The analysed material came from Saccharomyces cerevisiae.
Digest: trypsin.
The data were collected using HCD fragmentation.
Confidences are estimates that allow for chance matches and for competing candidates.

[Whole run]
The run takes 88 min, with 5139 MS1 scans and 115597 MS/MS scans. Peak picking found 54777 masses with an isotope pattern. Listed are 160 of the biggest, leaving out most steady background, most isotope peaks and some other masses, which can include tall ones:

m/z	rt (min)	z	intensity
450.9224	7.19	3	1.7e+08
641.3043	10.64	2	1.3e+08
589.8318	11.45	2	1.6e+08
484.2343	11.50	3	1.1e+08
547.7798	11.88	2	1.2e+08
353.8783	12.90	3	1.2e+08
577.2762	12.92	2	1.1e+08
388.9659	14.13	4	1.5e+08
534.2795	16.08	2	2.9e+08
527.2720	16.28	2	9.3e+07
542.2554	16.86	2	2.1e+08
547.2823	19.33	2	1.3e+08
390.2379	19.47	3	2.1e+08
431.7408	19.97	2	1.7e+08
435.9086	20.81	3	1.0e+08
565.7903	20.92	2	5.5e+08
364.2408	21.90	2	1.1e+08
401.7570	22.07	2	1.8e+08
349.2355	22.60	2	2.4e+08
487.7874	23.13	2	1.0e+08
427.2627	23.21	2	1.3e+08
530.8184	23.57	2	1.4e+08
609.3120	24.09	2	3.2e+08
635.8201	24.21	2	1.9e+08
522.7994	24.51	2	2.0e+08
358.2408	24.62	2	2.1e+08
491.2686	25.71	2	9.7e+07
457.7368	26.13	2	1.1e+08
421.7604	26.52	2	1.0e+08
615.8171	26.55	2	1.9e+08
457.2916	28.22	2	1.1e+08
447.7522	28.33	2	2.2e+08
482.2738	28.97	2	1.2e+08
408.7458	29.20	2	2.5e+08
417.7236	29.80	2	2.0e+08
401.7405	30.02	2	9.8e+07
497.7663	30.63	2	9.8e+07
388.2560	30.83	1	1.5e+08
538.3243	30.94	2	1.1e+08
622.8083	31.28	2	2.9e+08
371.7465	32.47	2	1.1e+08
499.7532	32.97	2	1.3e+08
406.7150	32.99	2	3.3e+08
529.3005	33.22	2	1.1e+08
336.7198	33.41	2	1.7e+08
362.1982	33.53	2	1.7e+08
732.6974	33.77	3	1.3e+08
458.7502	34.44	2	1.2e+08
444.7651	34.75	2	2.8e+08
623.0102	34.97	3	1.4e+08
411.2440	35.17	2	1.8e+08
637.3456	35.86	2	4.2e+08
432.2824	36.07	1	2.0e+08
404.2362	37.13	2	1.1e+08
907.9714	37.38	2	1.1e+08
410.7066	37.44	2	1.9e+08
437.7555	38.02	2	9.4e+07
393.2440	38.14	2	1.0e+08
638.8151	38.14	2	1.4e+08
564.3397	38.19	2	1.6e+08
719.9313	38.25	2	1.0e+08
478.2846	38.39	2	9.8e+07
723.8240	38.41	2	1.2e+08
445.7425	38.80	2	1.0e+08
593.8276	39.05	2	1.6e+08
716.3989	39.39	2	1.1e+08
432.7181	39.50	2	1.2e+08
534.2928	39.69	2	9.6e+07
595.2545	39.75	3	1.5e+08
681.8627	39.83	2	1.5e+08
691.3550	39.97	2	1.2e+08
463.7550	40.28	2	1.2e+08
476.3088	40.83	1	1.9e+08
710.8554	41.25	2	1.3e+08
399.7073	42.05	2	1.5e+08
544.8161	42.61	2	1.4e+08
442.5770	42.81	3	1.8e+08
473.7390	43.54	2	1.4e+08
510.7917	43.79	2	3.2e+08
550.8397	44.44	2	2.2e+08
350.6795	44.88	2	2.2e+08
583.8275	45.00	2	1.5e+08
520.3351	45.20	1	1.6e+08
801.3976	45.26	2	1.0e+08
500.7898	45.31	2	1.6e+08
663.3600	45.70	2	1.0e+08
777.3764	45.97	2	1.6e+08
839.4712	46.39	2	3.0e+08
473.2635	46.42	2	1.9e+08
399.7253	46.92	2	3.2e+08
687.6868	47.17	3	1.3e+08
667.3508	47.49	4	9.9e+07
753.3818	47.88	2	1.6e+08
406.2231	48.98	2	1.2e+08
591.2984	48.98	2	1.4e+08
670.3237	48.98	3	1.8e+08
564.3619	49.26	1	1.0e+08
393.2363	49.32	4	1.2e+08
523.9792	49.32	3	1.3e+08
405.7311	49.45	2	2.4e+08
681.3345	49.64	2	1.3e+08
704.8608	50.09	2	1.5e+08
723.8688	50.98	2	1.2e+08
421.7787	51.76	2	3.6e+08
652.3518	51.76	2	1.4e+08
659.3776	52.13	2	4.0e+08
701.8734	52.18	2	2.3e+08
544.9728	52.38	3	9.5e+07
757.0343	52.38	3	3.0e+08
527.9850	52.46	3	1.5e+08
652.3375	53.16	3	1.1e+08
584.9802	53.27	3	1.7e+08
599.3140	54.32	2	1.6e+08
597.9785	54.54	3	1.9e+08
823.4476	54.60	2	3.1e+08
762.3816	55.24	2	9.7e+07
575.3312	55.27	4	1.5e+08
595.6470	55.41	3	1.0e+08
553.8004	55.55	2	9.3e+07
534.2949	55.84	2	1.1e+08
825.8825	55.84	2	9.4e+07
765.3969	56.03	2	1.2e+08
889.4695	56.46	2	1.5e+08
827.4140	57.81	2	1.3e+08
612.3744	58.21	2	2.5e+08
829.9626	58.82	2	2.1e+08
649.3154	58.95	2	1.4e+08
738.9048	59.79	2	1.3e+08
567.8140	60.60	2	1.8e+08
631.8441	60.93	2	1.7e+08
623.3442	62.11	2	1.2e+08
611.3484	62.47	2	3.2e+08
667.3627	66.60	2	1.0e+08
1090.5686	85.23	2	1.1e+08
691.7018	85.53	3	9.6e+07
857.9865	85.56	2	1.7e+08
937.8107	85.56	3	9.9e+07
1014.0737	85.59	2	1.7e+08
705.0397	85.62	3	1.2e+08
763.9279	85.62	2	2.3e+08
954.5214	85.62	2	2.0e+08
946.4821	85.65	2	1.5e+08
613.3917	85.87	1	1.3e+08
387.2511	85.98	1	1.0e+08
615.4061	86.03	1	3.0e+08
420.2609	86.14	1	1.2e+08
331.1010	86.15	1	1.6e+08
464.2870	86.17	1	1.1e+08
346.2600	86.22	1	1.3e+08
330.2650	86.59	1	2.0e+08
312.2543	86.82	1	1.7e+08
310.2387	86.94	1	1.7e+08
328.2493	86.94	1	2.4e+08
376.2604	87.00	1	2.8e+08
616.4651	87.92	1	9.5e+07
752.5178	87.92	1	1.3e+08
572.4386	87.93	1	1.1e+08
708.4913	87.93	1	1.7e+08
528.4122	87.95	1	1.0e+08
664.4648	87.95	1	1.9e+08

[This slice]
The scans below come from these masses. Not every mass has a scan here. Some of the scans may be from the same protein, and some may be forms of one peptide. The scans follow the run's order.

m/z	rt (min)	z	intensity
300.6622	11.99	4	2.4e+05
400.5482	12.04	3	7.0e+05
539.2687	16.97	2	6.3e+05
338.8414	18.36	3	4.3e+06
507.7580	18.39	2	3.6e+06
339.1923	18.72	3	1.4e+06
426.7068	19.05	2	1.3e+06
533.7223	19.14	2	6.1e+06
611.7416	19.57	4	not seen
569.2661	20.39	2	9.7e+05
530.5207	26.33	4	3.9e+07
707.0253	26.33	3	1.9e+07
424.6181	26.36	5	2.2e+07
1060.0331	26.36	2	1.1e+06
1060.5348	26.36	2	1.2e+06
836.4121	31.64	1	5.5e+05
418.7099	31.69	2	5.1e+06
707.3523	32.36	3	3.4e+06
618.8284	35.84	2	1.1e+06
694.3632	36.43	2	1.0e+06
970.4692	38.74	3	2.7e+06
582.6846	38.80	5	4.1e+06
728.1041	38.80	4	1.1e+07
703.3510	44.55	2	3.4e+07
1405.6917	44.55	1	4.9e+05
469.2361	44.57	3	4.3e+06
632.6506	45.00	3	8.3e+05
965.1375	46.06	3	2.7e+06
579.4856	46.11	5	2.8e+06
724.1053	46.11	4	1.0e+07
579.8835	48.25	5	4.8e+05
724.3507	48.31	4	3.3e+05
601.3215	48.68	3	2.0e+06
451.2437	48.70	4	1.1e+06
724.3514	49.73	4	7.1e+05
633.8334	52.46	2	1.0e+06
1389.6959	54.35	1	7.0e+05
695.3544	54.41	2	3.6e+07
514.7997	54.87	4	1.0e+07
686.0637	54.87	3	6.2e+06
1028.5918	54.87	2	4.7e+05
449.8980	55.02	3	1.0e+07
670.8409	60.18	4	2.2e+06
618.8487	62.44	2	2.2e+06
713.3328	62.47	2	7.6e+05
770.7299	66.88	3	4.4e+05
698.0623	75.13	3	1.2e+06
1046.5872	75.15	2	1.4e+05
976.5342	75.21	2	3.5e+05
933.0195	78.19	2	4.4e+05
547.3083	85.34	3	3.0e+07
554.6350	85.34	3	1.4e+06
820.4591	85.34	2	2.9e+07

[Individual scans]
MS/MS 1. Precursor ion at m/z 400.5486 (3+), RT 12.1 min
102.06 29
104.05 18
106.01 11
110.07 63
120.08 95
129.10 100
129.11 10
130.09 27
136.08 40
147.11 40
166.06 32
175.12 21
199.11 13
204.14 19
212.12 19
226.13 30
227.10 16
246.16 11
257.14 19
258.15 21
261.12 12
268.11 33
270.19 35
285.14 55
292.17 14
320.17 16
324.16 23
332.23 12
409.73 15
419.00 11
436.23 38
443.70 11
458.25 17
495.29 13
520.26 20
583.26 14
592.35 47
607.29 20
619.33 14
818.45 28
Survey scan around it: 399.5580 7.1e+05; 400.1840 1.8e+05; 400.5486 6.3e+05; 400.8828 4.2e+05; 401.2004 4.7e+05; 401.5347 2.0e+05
What each peak is: y1 +K (147.11), y2 +G (204.14), y3 +K (332.23), y4 +Y (495.29), y5 +P (592.35), y7 +PE (818.45), y7(2+) (409.73), y8(2+) +P (458.25), b2 +FH (285.14), y1-H2O (129.10), y1-NH3 (130.09), a2 (257.14), PE-CO internal (199.11), PE internal (227.10), PY internal (261.12), PPE internal (324.16), imm. E (102.06), imm. H (110.07), imm. F (120.08), imm. Y (136.08)
First choice: FHPPEPYKGK
Match probability: 0.99

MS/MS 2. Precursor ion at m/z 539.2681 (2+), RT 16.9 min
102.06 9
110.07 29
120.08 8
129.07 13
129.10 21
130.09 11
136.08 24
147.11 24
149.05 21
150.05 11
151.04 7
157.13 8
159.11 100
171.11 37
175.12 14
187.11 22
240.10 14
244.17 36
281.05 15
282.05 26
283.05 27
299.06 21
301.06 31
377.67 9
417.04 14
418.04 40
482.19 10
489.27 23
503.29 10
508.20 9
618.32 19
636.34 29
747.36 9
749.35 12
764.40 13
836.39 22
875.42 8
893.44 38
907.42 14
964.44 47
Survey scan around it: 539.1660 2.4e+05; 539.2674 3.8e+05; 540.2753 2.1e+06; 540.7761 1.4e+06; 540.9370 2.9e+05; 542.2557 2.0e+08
What each peak is: y1 +K (147.11), y5 (503.29), y6 +D (618.32), y7 +M (749.35), y8 +S (836.39), y9 +A (907.42), y10 +G (964.44), b2 +IG (171.11), y1-H2O (129.10), y1-NH3 (130.09), imm. E (102.06)
First choice: IGASMDGEVAK
Match probability: 0.99

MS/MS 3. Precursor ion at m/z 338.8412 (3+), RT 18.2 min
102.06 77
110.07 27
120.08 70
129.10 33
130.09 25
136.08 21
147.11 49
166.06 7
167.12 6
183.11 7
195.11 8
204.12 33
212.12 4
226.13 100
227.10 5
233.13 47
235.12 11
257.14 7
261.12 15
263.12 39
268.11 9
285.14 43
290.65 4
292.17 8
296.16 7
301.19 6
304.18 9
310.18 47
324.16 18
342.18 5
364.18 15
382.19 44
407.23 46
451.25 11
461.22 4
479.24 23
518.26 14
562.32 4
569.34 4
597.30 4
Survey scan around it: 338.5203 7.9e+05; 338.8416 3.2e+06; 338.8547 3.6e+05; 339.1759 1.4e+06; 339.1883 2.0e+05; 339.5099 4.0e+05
Compared with scan 1, this peptide measures about 185.12 Da lighter. Recurring here: scan 1's b2 and y1. Shifted by that mass: that scan's y4 to 310.18 (y2 here), y5 to 407.23 (y3 here).
What each peak is: y1 +K (147.11), y2 +Y (310.18), y3 +P (407.23), y3(2+) (204.12), b2 +FH (285.14), b3 +P (382.19), b4 +P (479.24), y1-H2O (129.10), y1-NH3 (130.09), y2-H2O (292.17), y4-H2O (518.26), b3-H2O (364.18), a2 (257.14), a4 (451.25), PP-CO internal (167.12), PP internal (195.11), PE internal (227.10), PY-CO internal (233.13), HP internal (235.12), PY internal (261.12), PPE internal (324.16), HPPE internal (461.22), imm. E (102.06), imm. H (110.07), imm. F (120.08), imm. Y (136.08)
First choice: FHPPEPYK
Match probability: 0.99

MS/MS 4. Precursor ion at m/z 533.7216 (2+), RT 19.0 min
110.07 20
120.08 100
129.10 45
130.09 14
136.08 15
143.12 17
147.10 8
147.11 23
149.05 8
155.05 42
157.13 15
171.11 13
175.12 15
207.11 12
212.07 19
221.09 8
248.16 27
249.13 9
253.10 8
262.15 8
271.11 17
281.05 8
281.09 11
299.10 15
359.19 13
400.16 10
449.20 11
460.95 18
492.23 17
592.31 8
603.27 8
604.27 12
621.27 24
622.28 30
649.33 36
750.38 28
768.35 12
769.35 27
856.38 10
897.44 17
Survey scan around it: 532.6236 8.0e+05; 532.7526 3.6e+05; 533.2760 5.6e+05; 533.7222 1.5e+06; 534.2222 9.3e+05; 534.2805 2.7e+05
What each peak is: y1 +K (147.11), y2 +T (248.16), y4 +DE (492.23), y5 +E (621.27), y6 +F (768.35), b2 +GN(-17.03) (155.05), b3 +G (212.07), b4 +S (299.10), y1-H2O (129.10), y1-NH3 (130.09), y3-H2O (359.19), y5-H2O (603.27), b4-H2O (281.09), a4 (271.11), imm. F (120.08)
First choice: GN(-17.03)GSFEDETK
Match probability: 0.75

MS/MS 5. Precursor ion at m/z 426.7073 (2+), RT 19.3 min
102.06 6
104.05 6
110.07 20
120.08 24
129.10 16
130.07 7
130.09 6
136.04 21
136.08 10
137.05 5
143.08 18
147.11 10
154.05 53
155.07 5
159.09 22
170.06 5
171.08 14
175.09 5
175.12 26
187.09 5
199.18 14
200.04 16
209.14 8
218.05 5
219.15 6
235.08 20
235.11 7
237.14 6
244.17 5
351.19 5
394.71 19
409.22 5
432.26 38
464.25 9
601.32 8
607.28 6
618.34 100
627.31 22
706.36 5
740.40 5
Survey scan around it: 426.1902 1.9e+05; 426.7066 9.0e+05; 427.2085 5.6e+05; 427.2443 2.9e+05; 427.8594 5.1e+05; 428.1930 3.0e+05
What each peak is: y1 +R (175.12), y4 +GTV (432.26), y5 +W (618.34), b2 +SM(+15.99) (235.08), y5-NH3 (601.32), b2-CH4SO (171.08), precursor-CH4SO(2+) (394.71), imm. M (104.05), imm. W (159.09)
First choice: SM(+15.99)WGTVR
Match probability: 0.85

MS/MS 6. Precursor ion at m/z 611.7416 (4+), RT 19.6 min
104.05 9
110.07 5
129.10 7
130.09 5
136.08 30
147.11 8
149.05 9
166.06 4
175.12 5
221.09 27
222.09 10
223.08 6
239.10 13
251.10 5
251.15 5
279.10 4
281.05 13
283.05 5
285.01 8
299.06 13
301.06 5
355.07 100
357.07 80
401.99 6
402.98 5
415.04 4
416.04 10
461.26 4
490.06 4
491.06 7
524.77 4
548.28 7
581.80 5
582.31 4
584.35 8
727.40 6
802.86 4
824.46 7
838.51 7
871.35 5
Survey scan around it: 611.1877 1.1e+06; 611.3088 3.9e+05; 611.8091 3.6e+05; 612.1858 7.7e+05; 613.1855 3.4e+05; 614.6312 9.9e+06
What each peak is: -
First choice: no reliable match

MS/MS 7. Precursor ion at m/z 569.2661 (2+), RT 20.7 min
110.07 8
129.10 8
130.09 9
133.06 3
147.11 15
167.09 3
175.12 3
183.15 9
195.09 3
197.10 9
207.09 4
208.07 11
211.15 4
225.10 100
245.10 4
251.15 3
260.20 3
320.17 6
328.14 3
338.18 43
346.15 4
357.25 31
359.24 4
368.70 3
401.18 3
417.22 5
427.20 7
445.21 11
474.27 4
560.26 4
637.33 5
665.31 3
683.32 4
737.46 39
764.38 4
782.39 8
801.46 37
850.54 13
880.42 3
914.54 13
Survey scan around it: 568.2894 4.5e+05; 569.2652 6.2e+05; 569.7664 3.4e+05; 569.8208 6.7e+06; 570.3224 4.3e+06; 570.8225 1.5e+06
What each peak is: y1 +R (175.12), y3 +AL (359.24), y4 +D (474.27), y5 +Y (637.33), y7 +N(+0.98)Q (880.42), precursor-H2O(2+) (560.26)
First choice: QEN(+0.98)QYDALR
Match probability: 0.65
Runners-up: QENQ(+0.98)YDALR - 0.05
Too few site-determining ions to place the modification firmly.

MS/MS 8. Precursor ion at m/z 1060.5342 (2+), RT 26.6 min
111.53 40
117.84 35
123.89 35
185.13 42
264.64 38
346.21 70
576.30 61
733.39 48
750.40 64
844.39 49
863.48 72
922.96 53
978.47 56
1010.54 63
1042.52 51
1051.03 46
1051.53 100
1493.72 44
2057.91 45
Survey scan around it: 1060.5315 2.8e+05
What each peak is: y3 +AQK (346.21), y5 +TE (576.30), y7 +MH (844.39), b2 +AL (185.13), b7 (750.40), b8 +L (863.48), b9 +F (1010.54), b16(2+) (922.96), b17-NH3(2+) (978.47), precursor-H2O(2+) (1051.03), precursor-NH3(2+) (1051.53)
First choice: ALLNNSHLFHQMHTEAQK with an M+1 precursor
Match probability: 0.90

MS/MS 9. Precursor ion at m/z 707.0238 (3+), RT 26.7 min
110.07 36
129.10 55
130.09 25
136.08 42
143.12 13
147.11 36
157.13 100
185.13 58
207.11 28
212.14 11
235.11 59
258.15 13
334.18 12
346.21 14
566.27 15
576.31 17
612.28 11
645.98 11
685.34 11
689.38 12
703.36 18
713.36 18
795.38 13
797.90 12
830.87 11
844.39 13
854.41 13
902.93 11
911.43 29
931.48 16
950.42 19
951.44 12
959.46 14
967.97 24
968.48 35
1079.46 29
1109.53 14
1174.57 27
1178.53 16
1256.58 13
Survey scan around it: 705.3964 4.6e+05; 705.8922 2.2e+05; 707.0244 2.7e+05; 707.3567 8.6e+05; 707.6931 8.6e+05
What each peak is: y1 +K (147.11), y3 +AQ (346.21), y5 +TE (576.31), y6 +H (713.36), y7 +M (844.39), y9 +HQ (1109.53), y10 +F (1256.58), y11(2+) +L (685.34), y14(2+) +NSH (854.41), y15(2+) +N (911.43), y16(2+) +L (967.97), b2 +AL (185.13), y1-H2O (129.10), y1-NH3 (130.09), y2-NH3 (258.15), y16-NH3(2+) (959.46), a2 (157.13), imm. H (110.07), y16(2+) M+1 (968.48)
First choice: ALLNNSHLFHQMHTEAQK
Match probability: 0.99

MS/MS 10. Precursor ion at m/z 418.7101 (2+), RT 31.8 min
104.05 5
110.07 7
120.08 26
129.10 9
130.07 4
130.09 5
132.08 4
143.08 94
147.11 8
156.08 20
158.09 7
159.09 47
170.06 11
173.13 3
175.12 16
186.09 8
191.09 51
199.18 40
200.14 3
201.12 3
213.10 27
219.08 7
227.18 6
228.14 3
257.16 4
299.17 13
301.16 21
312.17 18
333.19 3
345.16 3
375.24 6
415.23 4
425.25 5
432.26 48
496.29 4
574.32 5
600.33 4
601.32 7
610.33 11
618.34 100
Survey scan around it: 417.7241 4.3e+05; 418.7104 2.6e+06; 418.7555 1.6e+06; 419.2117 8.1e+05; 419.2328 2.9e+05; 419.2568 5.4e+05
Compared with scan 5, this peptide measures about 15.99 Da lighter. The peaks in common include scan 5's y1, y4 and y5. Moved by the same mass: that scan's b2 to 219.08.
What each peak is: y1 +R (175.12), y3 +TV (375.24), y4 +G (432.26), y5 +W (618.34), b2 +SM (219.08), y1-NH3 (158.09), y2-NH3 (257.16), y4-NH3 (415.23), y5-H2O (600.33), y5-NH3 (601.32), y5-NH3(2+) (301.16), a2 (191.09), TV-CO internal (173.13), TV internal (201.12), WGT internal (345.16), imm. M (104.05), imm. W (159.09)
First choice: SMWGTVR
Match probability: 0.99

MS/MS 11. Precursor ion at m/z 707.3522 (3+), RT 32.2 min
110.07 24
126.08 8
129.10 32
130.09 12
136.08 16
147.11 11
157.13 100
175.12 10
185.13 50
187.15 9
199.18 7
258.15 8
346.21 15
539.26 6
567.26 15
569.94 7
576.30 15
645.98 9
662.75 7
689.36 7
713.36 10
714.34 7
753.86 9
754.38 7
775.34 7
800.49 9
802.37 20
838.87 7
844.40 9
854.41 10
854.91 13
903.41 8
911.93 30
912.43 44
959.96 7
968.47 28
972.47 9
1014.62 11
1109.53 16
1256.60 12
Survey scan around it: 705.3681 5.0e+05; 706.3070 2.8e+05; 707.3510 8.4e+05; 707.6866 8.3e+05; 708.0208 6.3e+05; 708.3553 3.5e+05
Relative to scan 9, the neutral mass is about 0.99 Da heavier. Shared peaks include that scan's y1, y3, y5, y6, y7, y9, y10 and y14(2+). Moved by the same mass, divided by the ion's charge: that scan's y15(2+) to 911.93, y16(2+) to 968.47.
What each peak is: y1 +K (147.11), y3 +AQ (346.21), y5 +TE (576.30), y6 +H (713.36), y7 +M (844.40), y8 +Q (972.47), y9 +H (1109.53), y10 +F (1256.60), y12(2+) +HL (753.86), y14(2+) +NS (854.41), y15(2+) +N(+0.98) (911.93), y16(2+) +L (968.47), y16(3+) (645.98), b2 +AL (185.13), y1-H2O (129.10), y1-NH3 (130.09), y2-NH3 (258.15), y15-NH3(2+) (903.41), y16-NH3(2+) (959.96), a2 (157.13), imm. H (110.07), y14(2+) M+1 (854.91), y15(2+) M+1 (912.43)
First choice: ALLN(+0.98)NSHLFHQMHTEAQK
Match probability: 0.70
Runners-up: ALLNN(+0.98)SHLFHQMHTEAQK - 0.25
Too few site-determining ions to place the modification firmly.

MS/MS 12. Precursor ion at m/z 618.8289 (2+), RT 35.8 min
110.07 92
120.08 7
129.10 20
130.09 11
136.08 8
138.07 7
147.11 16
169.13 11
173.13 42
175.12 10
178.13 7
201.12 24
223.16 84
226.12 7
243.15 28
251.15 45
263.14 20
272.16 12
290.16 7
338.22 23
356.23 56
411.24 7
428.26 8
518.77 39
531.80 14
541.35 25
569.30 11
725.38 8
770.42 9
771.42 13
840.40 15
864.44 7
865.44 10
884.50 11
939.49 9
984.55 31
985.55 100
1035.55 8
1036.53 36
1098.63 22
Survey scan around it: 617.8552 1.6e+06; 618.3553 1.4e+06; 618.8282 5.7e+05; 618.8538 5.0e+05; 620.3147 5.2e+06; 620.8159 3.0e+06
What each peak is: y1 +K (147.11), y7 (725.38), y8 +D (840.40), y9 +V (939.49), y10 +P (1036.53), y10(2+) (518.77), b2 +VT (201.12), b6 (569.30), y1-H2O (129.10), y1-NH3 (130.09), a2 (173.13)
First choice: VTPVDGLEGTVK, carrying a sodium ion in place of a proton (+21.982 Da) at an undetermined site
Match probability: 0.90

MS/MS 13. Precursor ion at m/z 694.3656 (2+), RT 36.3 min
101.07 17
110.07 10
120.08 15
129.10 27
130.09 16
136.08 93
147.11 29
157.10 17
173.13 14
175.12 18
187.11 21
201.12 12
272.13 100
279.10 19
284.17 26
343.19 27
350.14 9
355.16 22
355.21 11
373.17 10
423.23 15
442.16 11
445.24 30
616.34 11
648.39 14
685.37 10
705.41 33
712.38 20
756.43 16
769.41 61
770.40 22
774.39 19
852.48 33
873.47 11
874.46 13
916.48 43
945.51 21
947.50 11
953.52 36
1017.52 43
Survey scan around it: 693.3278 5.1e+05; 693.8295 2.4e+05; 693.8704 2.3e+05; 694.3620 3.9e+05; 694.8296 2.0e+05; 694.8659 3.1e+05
What each peak is: y1 +K (147.11), y2 +H (284.17), y3 +A (355.21), y6 +PM(+15.99)L (712.38), y7 +G (769.41), y8 +F (916.48), y9 +T (1017.52), b2 +VG (157.10), b3 +D (272.13), y1-NH3 (130.09), y6-CH4SO (648.39), y7-CH4SO (705.41), y8-CH4SO (852.48), y9-CH4SO (953.52), a2 (129.10), VT-CO internal (173.13), VT internal (201.12), GDVT internal (373.17), imm. H (110.07), imm. F (120.08)
First choice: VGDVTFGPM(+15.99)LAHK
Match probability: 0.90

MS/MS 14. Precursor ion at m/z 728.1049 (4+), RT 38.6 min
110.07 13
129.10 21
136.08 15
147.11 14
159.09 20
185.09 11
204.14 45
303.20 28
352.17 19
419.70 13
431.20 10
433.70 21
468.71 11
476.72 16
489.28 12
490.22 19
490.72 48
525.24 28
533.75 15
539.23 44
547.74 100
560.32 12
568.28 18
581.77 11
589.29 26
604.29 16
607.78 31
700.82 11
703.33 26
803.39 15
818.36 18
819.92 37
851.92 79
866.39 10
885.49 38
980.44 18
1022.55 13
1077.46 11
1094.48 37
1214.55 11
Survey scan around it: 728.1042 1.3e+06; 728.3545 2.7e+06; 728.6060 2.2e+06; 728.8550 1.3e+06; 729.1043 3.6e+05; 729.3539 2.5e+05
What each peak is: y1 +K (147.11), y2 +G (204.14), y3 +V (303.20), y4 +W (489.28), y5 +A (560.32), y8 +PEV (885.49), y9 +H (1022.55), y14(2+) (803.39), y15(2+) +P (851.92), y15(3+) (568.28), b5 (490.22), b6 +V (589.29), b7 +N (703.33), b7(2+) (352.17), b8 +Y (866.39), b8(2+) (433.70), b9 +N (980.44), b9(2+) (490.72), b10 +N (1094.48), b10(2+) (547.74), b11(2+) +I (604.29), y1-H2O (129.10), y15-CH4SO(2+) (819.92), b10-NH3 (1077.46), b10-NH3(2+) (539.23), PS internal (185.09), imm. H (110.07), imm. Y (136.08), imm. W (159.09)
First choice: TGHGHVNYNNIPSVM(+15.99)YSHPEVAWVGK
Match probability: 0.99

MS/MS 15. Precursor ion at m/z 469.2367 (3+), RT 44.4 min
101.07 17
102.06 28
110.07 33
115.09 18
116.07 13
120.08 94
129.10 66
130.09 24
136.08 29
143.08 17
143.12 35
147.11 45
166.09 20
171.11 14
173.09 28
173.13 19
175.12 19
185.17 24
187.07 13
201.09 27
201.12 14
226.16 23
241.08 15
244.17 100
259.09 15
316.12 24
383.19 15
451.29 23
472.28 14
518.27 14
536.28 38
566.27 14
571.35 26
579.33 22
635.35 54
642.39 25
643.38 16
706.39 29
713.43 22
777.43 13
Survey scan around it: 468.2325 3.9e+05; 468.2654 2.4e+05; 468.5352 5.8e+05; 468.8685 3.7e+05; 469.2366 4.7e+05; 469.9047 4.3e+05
What each peak is: y1 +K (147.11), y4 +EM(+15.99)L (536.28), y5 +V (635.35), y6 +A (706.39), y7 +A (777.43), b2 +AE (201.09), y1-H2O (129.10), y1-NH3 (130.09), y4-CH4SO (472.28), y4-H2O (518.27), y5-CH4SO (571.35), y6-CH4SO (642.39), y7-CH4SO (713.43), a2 (173.09), EEG internal (316.12), imm. E (102.06)
First choice: AEEEGIAAVEM(+15.99)LK
Match probability: 0.99

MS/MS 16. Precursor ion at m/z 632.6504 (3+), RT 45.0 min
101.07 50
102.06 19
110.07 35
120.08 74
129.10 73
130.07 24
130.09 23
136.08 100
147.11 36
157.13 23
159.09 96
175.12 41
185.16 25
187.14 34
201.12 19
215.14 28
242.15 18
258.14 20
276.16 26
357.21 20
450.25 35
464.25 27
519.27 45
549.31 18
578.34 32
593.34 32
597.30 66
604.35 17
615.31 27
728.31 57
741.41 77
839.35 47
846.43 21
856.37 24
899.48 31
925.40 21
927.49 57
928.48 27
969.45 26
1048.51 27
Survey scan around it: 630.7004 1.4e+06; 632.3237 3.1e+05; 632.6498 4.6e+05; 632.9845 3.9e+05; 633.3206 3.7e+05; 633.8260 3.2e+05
What each peak is: y1 +K (147.11), y2 +E (276.16), y6 (728.31), y7 +Q (856.37), y8 +I (969.45), b5 (578.34), b6 +Y (741.41), b7 +W (927.49), b7(2+) (464.25), y1-H2O (129.10), y1-NH3 (130.09), y2-H2O (258.14), y2-NH3(2+) (130.07), y7-NH3 (839.35), IQ internal (242.15), imm. Q (101.07), imm. E (102.06), imm. Y (136.08), imm. W (159.09)
First choice: PNRPIYWIQSSYDEK
Match probability: 0.99

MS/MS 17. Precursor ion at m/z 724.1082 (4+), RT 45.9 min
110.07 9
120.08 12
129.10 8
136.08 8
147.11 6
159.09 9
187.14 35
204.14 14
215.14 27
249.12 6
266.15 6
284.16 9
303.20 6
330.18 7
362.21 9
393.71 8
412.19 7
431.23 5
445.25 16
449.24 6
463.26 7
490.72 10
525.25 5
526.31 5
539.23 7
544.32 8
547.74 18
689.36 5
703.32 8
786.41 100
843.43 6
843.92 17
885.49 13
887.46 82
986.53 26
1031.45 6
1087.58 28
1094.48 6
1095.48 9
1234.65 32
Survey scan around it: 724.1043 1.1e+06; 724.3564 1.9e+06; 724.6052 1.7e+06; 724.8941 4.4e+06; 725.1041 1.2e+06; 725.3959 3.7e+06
Relative to scan 14, the neutral mass is about 15.99 Da lighter. Recurring here: scan 14's b7, b9(2+), b10, b10(2+), y1, y2, y3 and y8. Moved by the same mass, divided by the ion's charge: that scan's y15(2+) to 843.92.
What each peak is: y1 +K (147.11), y2 +G (204.14), y3 +V (303.20), y8 (885.49), y15(2+) (843.92), b7 (703.32), b9(2+) +YN (490.72), b10 +N (1094.48), b10(2+) (547.74), y1-H2O (129.10), b10-NH3(2+) (539.23), PSV-H2O internal (266.15), PSV internal (284.16), imm. H (110.07), imm. Y (136.08), imm. W (159.09)
First choice: TGHGHVNYNNIPSVMYSHPEVAWVGK
Match probability: 0.90

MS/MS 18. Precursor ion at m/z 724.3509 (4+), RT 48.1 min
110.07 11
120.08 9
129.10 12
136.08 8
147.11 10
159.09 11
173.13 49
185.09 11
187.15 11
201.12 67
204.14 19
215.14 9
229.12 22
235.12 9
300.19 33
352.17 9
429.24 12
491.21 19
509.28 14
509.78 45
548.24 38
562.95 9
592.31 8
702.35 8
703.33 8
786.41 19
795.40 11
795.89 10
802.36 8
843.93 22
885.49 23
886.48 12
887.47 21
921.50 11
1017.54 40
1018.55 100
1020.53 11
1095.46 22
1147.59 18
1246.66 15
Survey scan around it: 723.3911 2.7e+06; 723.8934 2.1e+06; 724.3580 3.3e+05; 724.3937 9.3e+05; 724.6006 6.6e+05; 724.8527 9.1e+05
Compared with scan 17, the neutral mass is about 0.97 Da heavier. Recurring here: that scan's b7, y1, y2, y8 and y15(2+). Moved by the same mass, divided by the ion's charge: scan 17's b9(2+) to 491.21, b10 to 1095.46, b10(2+) to 548.24.
What each peak is: y1 +K (147.11), y2 +G (204.14), y8 (885.49), y12(2+) (702.35), y14(2+) +SV (795.40), y15(2+) +P (843.93), y15(3+) (562.95), b7 (703.33), b7(2+) (352.17), b9(2+) +YN(+0.98) (491.21), b10 +N (1095.46), b10(2+) (548.24), y1-H2O (129.10), imm. H (110.07), imm. Y (136.08), imm. W (159.09)
First choice: TGHGHVNYN(+0.98)NIPSVMYSHPEVAWVGK
Match probability: 0.60
Runners-up: TGHGHVNYNN(+0.98)IPSVMYSHPEVAWVGK - 0.20
Too few site-determining ions to place the modification firmly.

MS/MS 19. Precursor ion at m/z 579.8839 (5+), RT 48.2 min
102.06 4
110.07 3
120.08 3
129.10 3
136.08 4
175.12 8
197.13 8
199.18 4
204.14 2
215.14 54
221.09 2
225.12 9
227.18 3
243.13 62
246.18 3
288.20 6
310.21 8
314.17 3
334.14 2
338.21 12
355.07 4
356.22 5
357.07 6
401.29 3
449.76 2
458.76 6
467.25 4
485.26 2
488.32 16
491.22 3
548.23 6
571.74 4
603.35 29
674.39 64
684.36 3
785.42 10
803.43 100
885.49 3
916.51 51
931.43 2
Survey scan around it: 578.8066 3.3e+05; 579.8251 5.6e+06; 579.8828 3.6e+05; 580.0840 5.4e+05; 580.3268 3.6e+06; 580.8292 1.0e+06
What each peak is: -
First choice: not identified

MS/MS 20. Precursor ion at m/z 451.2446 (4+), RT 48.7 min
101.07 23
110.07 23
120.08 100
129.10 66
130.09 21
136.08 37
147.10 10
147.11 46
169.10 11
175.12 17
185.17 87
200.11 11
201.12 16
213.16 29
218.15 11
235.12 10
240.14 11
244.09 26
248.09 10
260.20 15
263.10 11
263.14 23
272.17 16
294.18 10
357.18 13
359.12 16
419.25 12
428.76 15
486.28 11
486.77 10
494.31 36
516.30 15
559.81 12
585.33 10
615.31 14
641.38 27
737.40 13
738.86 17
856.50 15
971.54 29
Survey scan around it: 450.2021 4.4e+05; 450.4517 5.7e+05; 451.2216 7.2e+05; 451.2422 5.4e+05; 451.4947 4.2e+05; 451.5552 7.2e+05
What each peak is: y1 +K (147.11), y2 +I (260.20), y4 +PH (494.31), y5 +F (641.38), y7 +SK (856.50), y7(2+) (428.76), y8 +N(+0.98) (971.54), y8(2+) (486.28), y9(2+) +F (559.81), y12(2+) +DDQ (738.86), b2 +LV (213.16), y1-H2O (129.10), y1-NH3 (130.09), y10-NH3(2+) (615.31), a2 (185.17), PH internal (235.12), DQ internal (244.09), FN(+0.98) internal (263.10), DDQ internal (359.12), imm. Q (101.07), imm. H (110.07), imm. F (120.08)
First choice: LVIDDQFN(+0.98)SKFPHIK
Match probability: 0.99

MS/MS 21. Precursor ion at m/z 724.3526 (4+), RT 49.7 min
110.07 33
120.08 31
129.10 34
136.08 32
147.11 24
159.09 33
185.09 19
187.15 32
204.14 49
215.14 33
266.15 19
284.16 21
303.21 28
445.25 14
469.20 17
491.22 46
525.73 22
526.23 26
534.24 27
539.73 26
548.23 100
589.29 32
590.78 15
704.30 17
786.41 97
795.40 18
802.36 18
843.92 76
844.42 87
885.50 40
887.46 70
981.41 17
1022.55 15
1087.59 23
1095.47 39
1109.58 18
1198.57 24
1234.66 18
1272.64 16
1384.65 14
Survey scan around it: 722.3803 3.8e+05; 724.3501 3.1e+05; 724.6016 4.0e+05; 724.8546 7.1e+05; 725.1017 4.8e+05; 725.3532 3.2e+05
Against scan 17, the neutral mass is about 0.98 Da heavier. Recurring here: scan 17's y1, y2, y3 and y15(2+). Moved by the same mass, divided by the ion's charge: scan 17's b9(2+) to 491.22, b10 to 1095.47, b10(2+) to 548.23.
What each peak is: y1 +K (147.11), y2 +G (204.14), y3 +V (303.21), y9 (1022.55), y10 +S (1109.58), y11 +Y (1272.64), y14(2+) +SVM (795.40), y15(2+) +P (843.92), b6 (589.29), b9(2+) +NYN(+0.98) (491.22), b10 +N (1095.47), b10(2+) (548.23), y1-H2O (129.10), b10-NH3(2+) (539.73), PS internal (185.09), PSV-H2O internal (266.15), PSV internal (284.16), imm. H (110.07), imm. Y (136.08), imm. W (159.09), y15(2+) M+1 (844.42)
First choice: TGHGHVNYN(+0.98)NIPSVMYSHPEVAWVGK
Match probability: 0.55
Runners-up: TGHGHVN(+0.98)YNNIPSVMYSHPEVAWVGK - 0.30; TGHGHVNYNN(+0.98)IPSVMYSHPEVAWVGK - 0.05
Too few site-determining ions to place the modification firmly.

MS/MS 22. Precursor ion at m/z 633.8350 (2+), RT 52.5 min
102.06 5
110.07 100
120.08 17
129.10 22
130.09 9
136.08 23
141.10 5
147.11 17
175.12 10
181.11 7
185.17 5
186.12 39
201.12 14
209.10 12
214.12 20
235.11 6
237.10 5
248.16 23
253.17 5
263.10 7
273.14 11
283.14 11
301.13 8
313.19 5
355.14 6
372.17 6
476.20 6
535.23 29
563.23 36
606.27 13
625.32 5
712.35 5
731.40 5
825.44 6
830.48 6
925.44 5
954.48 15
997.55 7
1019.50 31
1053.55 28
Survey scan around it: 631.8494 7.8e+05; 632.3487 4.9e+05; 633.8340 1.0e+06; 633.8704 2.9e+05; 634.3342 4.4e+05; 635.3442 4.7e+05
What each peak is: y1 +K (147.11), y2 +T (248.16), y6 (712.35), y7 +I (825.44), y8 +E (954.48), y9 +V (1053.55), b2 +NV (214.12), b3 +V (313.19), b9 (1019.50), y1-H2O (129.10), y1-NH3 (130.09), a2 (186.12), precursor-NH3(2+) (625.32), imm. E (102.06)
First choice: NVVEIVVEDTK and a sodium ion in place of a proton (+21.982 Da), position not fixed by the fragments
Match probability: 0.90

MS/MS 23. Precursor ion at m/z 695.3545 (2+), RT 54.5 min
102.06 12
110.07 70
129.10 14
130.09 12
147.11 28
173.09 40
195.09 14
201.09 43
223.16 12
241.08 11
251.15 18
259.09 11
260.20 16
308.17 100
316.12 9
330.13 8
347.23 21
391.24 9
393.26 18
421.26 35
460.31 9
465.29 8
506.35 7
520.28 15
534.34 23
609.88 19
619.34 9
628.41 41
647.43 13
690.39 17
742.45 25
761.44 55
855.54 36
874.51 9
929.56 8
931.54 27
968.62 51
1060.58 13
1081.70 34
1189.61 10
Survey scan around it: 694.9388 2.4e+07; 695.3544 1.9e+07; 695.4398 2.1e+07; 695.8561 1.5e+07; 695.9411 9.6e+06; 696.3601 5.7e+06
Relative to scan 15, this peptide measures about 15.99 Da lighter. The peaks in common include scan 15's b2 and y1. Shifted by that mass: scan 15's y4 to 520.28, y6 to 690.39.
What each peak is: y1 +K (147.11), y2 +L (260.20), y3 +M (391.24), y4 +E (520.28), y6 +AV (690.39), y8 +IA (874.51), y9 +G (931.54), y10 +E (1060.58), y11 +E (1189.61), b2 +AE (201.09), b3 +E (330.13), y1-H2O (129.10), y1-NH3 (130.09), a2 (173.09), EEG internal (316.12), imm. E (102.06)
First choice: AEEEGIAAVEMLK
Match probability: 0.99

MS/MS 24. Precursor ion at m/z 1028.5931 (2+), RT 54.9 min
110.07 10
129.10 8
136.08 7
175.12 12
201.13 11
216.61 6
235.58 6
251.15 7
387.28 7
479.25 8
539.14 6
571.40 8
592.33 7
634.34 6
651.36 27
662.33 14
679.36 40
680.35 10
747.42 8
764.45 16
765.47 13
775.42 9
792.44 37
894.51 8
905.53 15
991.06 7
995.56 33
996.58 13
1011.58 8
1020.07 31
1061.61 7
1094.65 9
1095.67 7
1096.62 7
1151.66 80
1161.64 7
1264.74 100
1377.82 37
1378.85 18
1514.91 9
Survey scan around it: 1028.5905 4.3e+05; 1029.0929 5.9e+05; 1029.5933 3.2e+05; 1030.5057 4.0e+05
What each peak is: y1 +R (175.12), y3 +VL (387.28), y5 +LA (571.40), y7 +GH (765.47), y8 +E (894.51), y9 +T (995.56), y10 +V (1094.65), y11 +G (1151.66), y12 +I (1264.74), y13 +I (1377.82), y14 +H (1514.91), b2 +SL (201.13), b6 (679.36), b7 +I (792.44), b8 +I (905.53), b10 +GV (1061.61), b6-NH3 (662.33), b7-NH3 (775.42), a7 (764.45), precursor-NH3(2+) (1020.07), HI internal (251.15), imm. H (110.07)
First choice: SLINNHIIGVTEGHLAVLR
Match probability: 0.99

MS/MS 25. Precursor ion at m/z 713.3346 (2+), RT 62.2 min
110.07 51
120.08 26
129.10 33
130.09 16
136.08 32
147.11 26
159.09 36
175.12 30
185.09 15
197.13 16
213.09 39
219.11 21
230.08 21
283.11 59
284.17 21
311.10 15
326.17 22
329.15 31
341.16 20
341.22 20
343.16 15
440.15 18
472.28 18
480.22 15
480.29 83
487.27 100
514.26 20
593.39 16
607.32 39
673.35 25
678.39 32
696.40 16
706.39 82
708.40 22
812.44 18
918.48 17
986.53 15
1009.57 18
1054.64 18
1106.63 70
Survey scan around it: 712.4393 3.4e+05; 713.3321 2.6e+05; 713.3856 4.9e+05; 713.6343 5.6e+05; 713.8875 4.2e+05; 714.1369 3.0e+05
What each peak is: y1 +K (147.11), y4 +PGW (487.27), y5 +W (673.35), y8 +EAL (986.53), b2 +M(+15.99)Y (311.10), b3 +E (440.15), y1-H2O (129.10), y1-NH3 (130.09), a2 (283.11), WPG internal (341.16), imm. Y (136.08), imm. W (159.09)
First choice: M(+15.99)YEEALWPGWK
Match probability: 0.99

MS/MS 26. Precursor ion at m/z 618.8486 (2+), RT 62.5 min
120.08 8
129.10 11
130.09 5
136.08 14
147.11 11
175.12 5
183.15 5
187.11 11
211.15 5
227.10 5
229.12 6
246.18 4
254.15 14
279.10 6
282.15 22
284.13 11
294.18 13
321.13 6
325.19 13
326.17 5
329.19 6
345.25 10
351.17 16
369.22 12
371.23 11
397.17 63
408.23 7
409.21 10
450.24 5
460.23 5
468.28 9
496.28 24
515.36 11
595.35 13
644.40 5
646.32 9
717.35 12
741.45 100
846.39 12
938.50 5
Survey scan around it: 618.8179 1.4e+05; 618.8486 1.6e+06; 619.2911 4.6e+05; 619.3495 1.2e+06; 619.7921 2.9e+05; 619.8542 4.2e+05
What each peak is: y1 +K (147.11), y2 +V (246.18), y3 +V (345.25), y5 +GI (515.36), y6 +E (644.40), y7 +P (741.45), y7(2+) (371.23), b3 +(-17.03)-QGL (282.15), y1-H2O (129.10), y1-NH3 (130.09), a3 (254.15), PE internal (227.10), LD internal (229.12), PEG internal (284.13), VPE internal (326.17), PEGIV internal (496.28), PEGIVV internal (595.35)
First choice: (-17.03)-QGLDVPEGIVVK
Match probability: 0.99
Looks chimeric with: YDIEAWMPGR, charge 2, m/z 619.29; its peaks: y1 (175.12), b2 (279.10), y3 (329.19), y4 (460.23), y5 (646.32), y6 (717.35), y7 (846.39)

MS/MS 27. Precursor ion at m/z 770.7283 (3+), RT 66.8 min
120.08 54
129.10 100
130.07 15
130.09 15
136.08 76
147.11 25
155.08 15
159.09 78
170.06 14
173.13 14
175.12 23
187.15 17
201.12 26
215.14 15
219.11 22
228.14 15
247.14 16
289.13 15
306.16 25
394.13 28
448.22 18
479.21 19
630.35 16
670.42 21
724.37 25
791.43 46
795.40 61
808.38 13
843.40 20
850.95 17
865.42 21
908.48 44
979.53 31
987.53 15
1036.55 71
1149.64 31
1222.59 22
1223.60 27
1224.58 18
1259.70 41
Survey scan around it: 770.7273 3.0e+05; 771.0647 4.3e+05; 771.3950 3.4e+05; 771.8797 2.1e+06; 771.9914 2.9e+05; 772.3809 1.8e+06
What each peak is: y1 +K (147.11), y7 (791.43), y11 (1259.70), y11(2+) (630.35), b7 (865.42), y1-H2O (129.10), y1-NH3 (130.09), y2-NH3 (201.12), imm. F (120.08), imm. Y (136.08), imm. W (159.09)
First choice: KMYEEALWPGWKPFDITAK
Match probability: 0.60
Looks chimeric with: YNDLGALAYLGSER, charge 2, m/z 771.39; its peaks: y1 (175.12), y4 (448.22), y6 (724.37), y9 (979.53), y10 (1036.55), y11 (1149.64)

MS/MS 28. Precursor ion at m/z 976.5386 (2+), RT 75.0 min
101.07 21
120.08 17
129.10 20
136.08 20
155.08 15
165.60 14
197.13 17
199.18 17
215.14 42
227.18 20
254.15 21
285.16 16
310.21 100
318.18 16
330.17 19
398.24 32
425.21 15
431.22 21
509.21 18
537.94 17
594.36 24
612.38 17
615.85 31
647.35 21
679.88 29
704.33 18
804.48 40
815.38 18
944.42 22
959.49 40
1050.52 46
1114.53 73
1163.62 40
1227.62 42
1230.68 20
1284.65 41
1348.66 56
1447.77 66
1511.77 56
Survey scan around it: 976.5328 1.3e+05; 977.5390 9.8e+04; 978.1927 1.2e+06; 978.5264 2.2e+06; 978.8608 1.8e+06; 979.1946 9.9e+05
What each peak is: y7 (815.38), y8 +E (944.42), y10 +GL (1114.53), y11 +I (1227.62), y15 (1511.77), b2 +LT (215.14), b7 (612.38), y11-CH4SO (1163.62), y15-CH4SO (1447.77), b2-H2O (197.13), b3-H2O (310.21), b7-H2O (594.36), IGGG internal (285.16), imm. Y (136.08)
First choice: LTIIGGGIIGLEM(+15.99)GSVYSR
Match probability: 0.90

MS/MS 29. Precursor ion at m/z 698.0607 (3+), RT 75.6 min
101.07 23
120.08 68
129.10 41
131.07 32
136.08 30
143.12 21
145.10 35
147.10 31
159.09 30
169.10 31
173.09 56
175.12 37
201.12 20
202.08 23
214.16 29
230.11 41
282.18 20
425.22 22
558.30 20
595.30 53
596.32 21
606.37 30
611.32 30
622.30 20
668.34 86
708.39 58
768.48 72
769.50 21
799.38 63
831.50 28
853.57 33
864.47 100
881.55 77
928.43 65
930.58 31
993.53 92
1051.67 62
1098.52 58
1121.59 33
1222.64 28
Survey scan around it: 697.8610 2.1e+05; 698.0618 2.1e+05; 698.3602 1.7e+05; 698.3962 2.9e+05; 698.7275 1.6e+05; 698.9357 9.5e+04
What each peak is: y1 +R (175.12), y3 +YS (425.22), y5 +SV (611.32), y6 +G (668.34), y7 +M (799.38), y8 +E (928.43), y10 +GL (1098.52), b8 (768.48), b9 +I (881.55), b11 +IG (1051.67), a9 (853.57), imm. Y (136.08)
First choice: RLTIIGGGIIGLEMGSVYSR
Match probability: 0.99

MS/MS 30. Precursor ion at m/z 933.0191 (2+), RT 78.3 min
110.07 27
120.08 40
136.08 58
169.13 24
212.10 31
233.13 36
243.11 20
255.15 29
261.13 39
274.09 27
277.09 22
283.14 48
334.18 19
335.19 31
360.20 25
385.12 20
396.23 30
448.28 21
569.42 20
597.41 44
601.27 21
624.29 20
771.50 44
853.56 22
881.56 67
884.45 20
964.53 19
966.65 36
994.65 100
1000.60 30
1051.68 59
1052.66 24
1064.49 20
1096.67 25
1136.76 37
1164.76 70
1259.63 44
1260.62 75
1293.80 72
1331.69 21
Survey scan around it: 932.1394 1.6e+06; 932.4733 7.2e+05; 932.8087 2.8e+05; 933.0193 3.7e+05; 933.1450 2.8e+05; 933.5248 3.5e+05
What each peak is: b5 (597.41), b9 (881.56), b10 +I (994.65), b11 +G (1051.68), b12 +L (1164.76), b13 +E (1293.80), a10 (966.65), a12 (1136.76), imm. Y (136.08)
First choice: RLTIIGGGIIGLEM(+15.99)GSVY
Match probability: 0.85

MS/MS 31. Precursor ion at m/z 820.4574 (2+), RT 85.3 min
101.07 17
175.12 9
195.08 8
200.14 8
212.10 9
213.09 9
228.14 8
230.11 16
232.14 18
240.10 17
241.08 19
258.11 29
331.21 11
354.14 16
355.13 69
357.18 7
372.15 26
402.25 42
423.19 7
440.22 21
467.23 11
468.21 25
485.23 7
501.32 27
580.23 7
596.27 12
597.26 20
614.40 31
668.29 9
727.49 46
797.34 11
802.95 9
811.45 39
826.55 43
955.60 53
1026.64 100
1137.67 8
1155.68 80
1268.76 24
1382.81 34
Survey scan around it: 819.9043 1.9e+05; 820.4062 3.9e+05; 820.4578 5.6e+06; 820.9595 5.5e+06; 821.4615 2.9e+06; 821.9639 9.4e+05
What each peak is: y1 +R (175.12), y2 +G (232.14), y3 +V (331.21), y4 +A (402.25), y5 +V (501.32), y6 +L (614.40), y7 +L (727.49), y8 +V (826.55), y9 +E (955.60), y10 +A (1026.64), y11 +E (1155.68), y12 +L (1268.76), y13 +N (1382.81), b2 +QE (258.11), b3 +N (372.15), b4 +L (485.23), y11-H2O (1137.67), b2-H2O (240.10), b2-NH3 (241.08), b3-H2O (354.14), b3-NH3 (355.13), b4-H2O (467.23), b4-NH3 (468.21), b5-H2O (596.27), b5-NH3 (597.26), b6-NH3 (668.29), b7-NH3 (797.34), a1 (101.07), a2 (230.11), precursor-H2O(2+) (811.45), NL-CO internal (200.14), NL internal (228.14), ENL internal (357.18)
First choice: QENLEAEVLLVAVGR
Match probability: 0.99

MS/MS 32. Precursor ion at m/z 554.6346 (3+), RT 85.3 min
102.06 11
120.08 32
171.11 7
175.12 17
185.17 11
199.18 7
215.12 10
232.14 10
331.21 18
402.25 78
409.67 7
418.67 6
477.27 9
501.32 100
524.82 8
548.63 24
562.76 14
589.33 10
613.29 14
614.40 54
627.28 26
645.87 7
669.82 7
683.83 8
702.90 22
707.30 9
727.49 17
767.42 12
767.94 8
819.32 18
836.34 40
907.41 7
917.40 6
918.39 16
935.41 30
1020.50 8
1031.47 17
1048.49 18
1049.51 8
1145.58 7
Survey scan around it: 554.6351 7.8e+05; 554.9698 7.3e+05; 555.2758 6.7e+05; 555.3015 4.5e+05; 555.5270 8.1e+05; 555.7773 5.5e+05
Relative to scan 31, this peptide measures about 21.98 Da heavier. Shared peaks include scan 31's y1, y2, y3, y4, y5, y6 and y7.
What each peak is: y1 +R (175.12), y2 +G (232.14), y3 +V (331.21), y4 +A (402.25), y5 +V (501.32), y6 +L (614.40), y7 +L (727.49), y10(2+) +AE(+21.98)V (524.82), y11(2+) +E (589.33), y12(2+) +L (645.87), y13(2+) +N (702.90), y14(2+) +E (767.42), b7 (836.34), b8 +V (935.41), b9 +L (1048.49), y2-NH3 (215.12), b7-NH3 (819.32), b8-H2O (917.40), b8-NH3 (918.39), b9-NH3 (1031.47), a8 (907.41), a9 (1020.50), precursor-H2O(3+) (548.63), VA internal (171.11), E(+21.98)VLL internal (477.27), imm. E (102.06)
First choice: QENLEAEVLLVAVGR, carrying a sodium ion in place of a proton (+21.982 Da) at an undetermined site
Match probability: 0.90

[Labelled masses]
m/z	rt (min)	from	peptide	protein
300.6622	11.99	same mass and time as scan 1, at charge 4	FHPPEPYKGK	MRPL6
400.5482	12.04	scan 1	FHPPEPYKGK	MRPL6
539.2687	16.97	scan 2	IGASMDGEVAK	LPD1
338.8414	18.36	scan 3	FHPPEPYK	MRPL6
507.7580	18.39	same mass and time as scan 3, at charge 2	FHPPEPYK	MRPL6
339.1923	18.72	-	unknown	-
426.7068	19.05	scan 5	SM(+15.99)WGTVR	MRPL6
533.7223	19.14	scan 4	GN(-17.03)GSFEDETK (uncertain)	LPD1, if the peptide is right
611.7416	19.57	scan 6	unknown	-
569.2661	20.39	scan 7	QEN(+0.98)QYDALR (uncertain)	YHB1, if the peptide is right
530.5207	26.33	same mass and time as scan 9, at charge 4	ALLNNSHLFHQMHTEAQK	LPD1
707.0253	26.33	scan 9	ALLNNSHLFHQMHTEAQK	LPD1
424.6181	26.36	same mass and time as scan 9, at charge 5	ALLNNSHLFHQMHTEAQK	LPD1
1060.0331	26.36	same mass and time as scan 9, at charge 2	ALLNNSHLFHQMHTEAQK	LPD1
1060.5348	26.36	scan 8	ALLNNSHLFHQMHTEAQK with an M+1 precursor	LPD1
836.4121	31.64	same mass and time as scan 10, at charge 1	SMWGTVR	MRPL6
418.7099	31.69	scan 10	SMWGTVR	MRPL6
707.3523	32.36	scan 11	ALLN(+0.98)NSHLFHQMHTEAQK (site uncertain)	LPD1
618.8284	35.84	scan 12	VTPVDGLEGTVK with a sodium ion in place of a proton (+21.982 Da); the site is not settled	LPD1
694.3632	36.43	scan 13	VGDVTFGPM(+15.99)LAHK	LPD1
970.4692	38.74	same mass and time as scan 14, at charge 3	TGHGHVNYNNIPSVM(+15.99)YSHPEVAWVGK	LPD1
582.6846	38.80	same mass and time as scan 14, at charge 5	TGHGHVNYNNIPSVM(+15.99)YSHPEVAWVGK	LPD1
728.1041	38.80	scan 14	TGHGHVNYNNIPSVM(+15.99)YSHPEVAWVGK	LPD1
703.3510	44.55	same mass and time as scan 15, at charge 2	AEEEGIAAVEM(+15.99)LK	LPD1
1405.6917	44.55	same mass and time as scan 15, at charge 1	AEEEGIAAVEM(+15.99)LK	LPD1
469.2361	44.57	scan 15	AEEEGIAAVEM(+15.99)LK	LPD1
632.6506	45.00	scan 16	PNRPIYWIQSSYDEK	YHB1
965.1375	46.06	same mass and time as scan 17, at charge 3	TGHGHVNYNNIPSVMYSHPEVAWVGK	LPD1
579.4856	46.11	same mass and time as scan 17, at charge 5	TGHGHVNYNNIPSVMYSHPEVAWVGK	LPD1
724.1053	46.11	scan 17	TGHGHVNYNNIPSVMYSHPEVAWVGK	LPD1
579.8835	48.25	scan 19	unknown	-
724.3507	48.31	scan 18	TGHGHVNYN(+0.98)NIPSVMYSHPEVAWVGK (site uncertain)	LPD1
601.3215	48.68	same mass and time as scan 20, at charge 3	LVIDDQFN(+0.98)SKFPHIK	LPD1
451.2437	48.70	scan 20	LVIDDQFN(+0.98)SKFPHIK	LPD1
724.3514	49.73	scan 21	TGHGHVNYN(+0.98)NIPSVMYSHPEVAWVGK (site uncertain)	LPD1
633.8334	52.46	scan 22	NVVEIVVEDTK, carrying a sodium ion in place of a proton (+21.982 Da) at an undetermined site	LPD1
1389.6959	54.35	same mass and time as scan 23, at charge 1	AEEEGIAAVEMLK	LPD1
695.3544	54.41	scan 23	AEEEGIAAVEMLK	LPD1
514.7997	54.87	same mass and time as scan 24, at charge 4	SLINNHIIGVTEGHLAVLR	MRPL6
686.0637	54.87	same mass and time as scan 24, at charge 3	SLINNHIIGVTEGHLAVLR	MRPL6
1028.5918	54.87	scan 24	SLINNHIIGVTEGHLAVLR	MRPL6
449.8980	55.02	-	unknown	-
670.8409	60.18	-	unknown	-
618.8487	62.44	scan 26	(-17.03)-QGLDVPEGIVVK	MRPL6
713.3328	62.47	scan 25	M(+15.99)YEEALWPGWK	YHB1
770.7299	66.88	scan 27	KMYEEALWPGWKPFDITAK (uncertain)	YHB1, if the peptide is right
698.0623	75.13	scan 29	RLTIIGGGIIGLEMGSVYSR	LPD1
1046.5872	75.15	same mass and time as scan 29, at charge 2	RLTIIGGGIIGLEMGSVYSR	LPD1
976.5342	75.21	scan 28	LTIIGGGIIGLEM(+15.99)GSVYSR	LPD1
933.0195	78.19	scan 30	RLTIIGGGIIGLEM(+15.99)GSVY	LPD1
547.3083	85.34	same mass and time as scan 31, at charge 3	QENLEAEVLLVAVGR	LPD1
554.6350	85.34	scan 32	QENLEAEVLLVAVGR and a sodium ion in place of a proton (+21.982 Da), position not fixed by the fragments	LPD1
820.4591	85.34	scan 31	QENLEAEVLLVAVGR	LPD1

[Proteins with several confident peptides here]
- Scans 1, 3, 5, 10, 24 and 26: 5 peptides of Large ribosomal subunit protein uL6m (MRPL6, P32904). These scans cover residues 98-123, 150-161 and 188-197 of its 214 residues.
- Scans 2, 8, 9, 11, 12, 13, 14, 15, 17, 18, 20, 21, 22, 23, 28, 29, 30, 31 and 32: 12 peptides of Dihydrolipoyl dehydrogenase, mitochondrial (LPD1, P09624). These scans cover residues 75-92, 149-160, 206-225, 239-249, 278-288, 292-306, 328-342 and 344-395 of its 499 residues. Scan 4 may belong here too.
- Scans 16 and 25: 2 peptides of Flavohemoprotein (YHB1, P39676). These scans cover residues 140-150 and 299-313 of its 399 residues. Scans 7 and 27 may belong here too.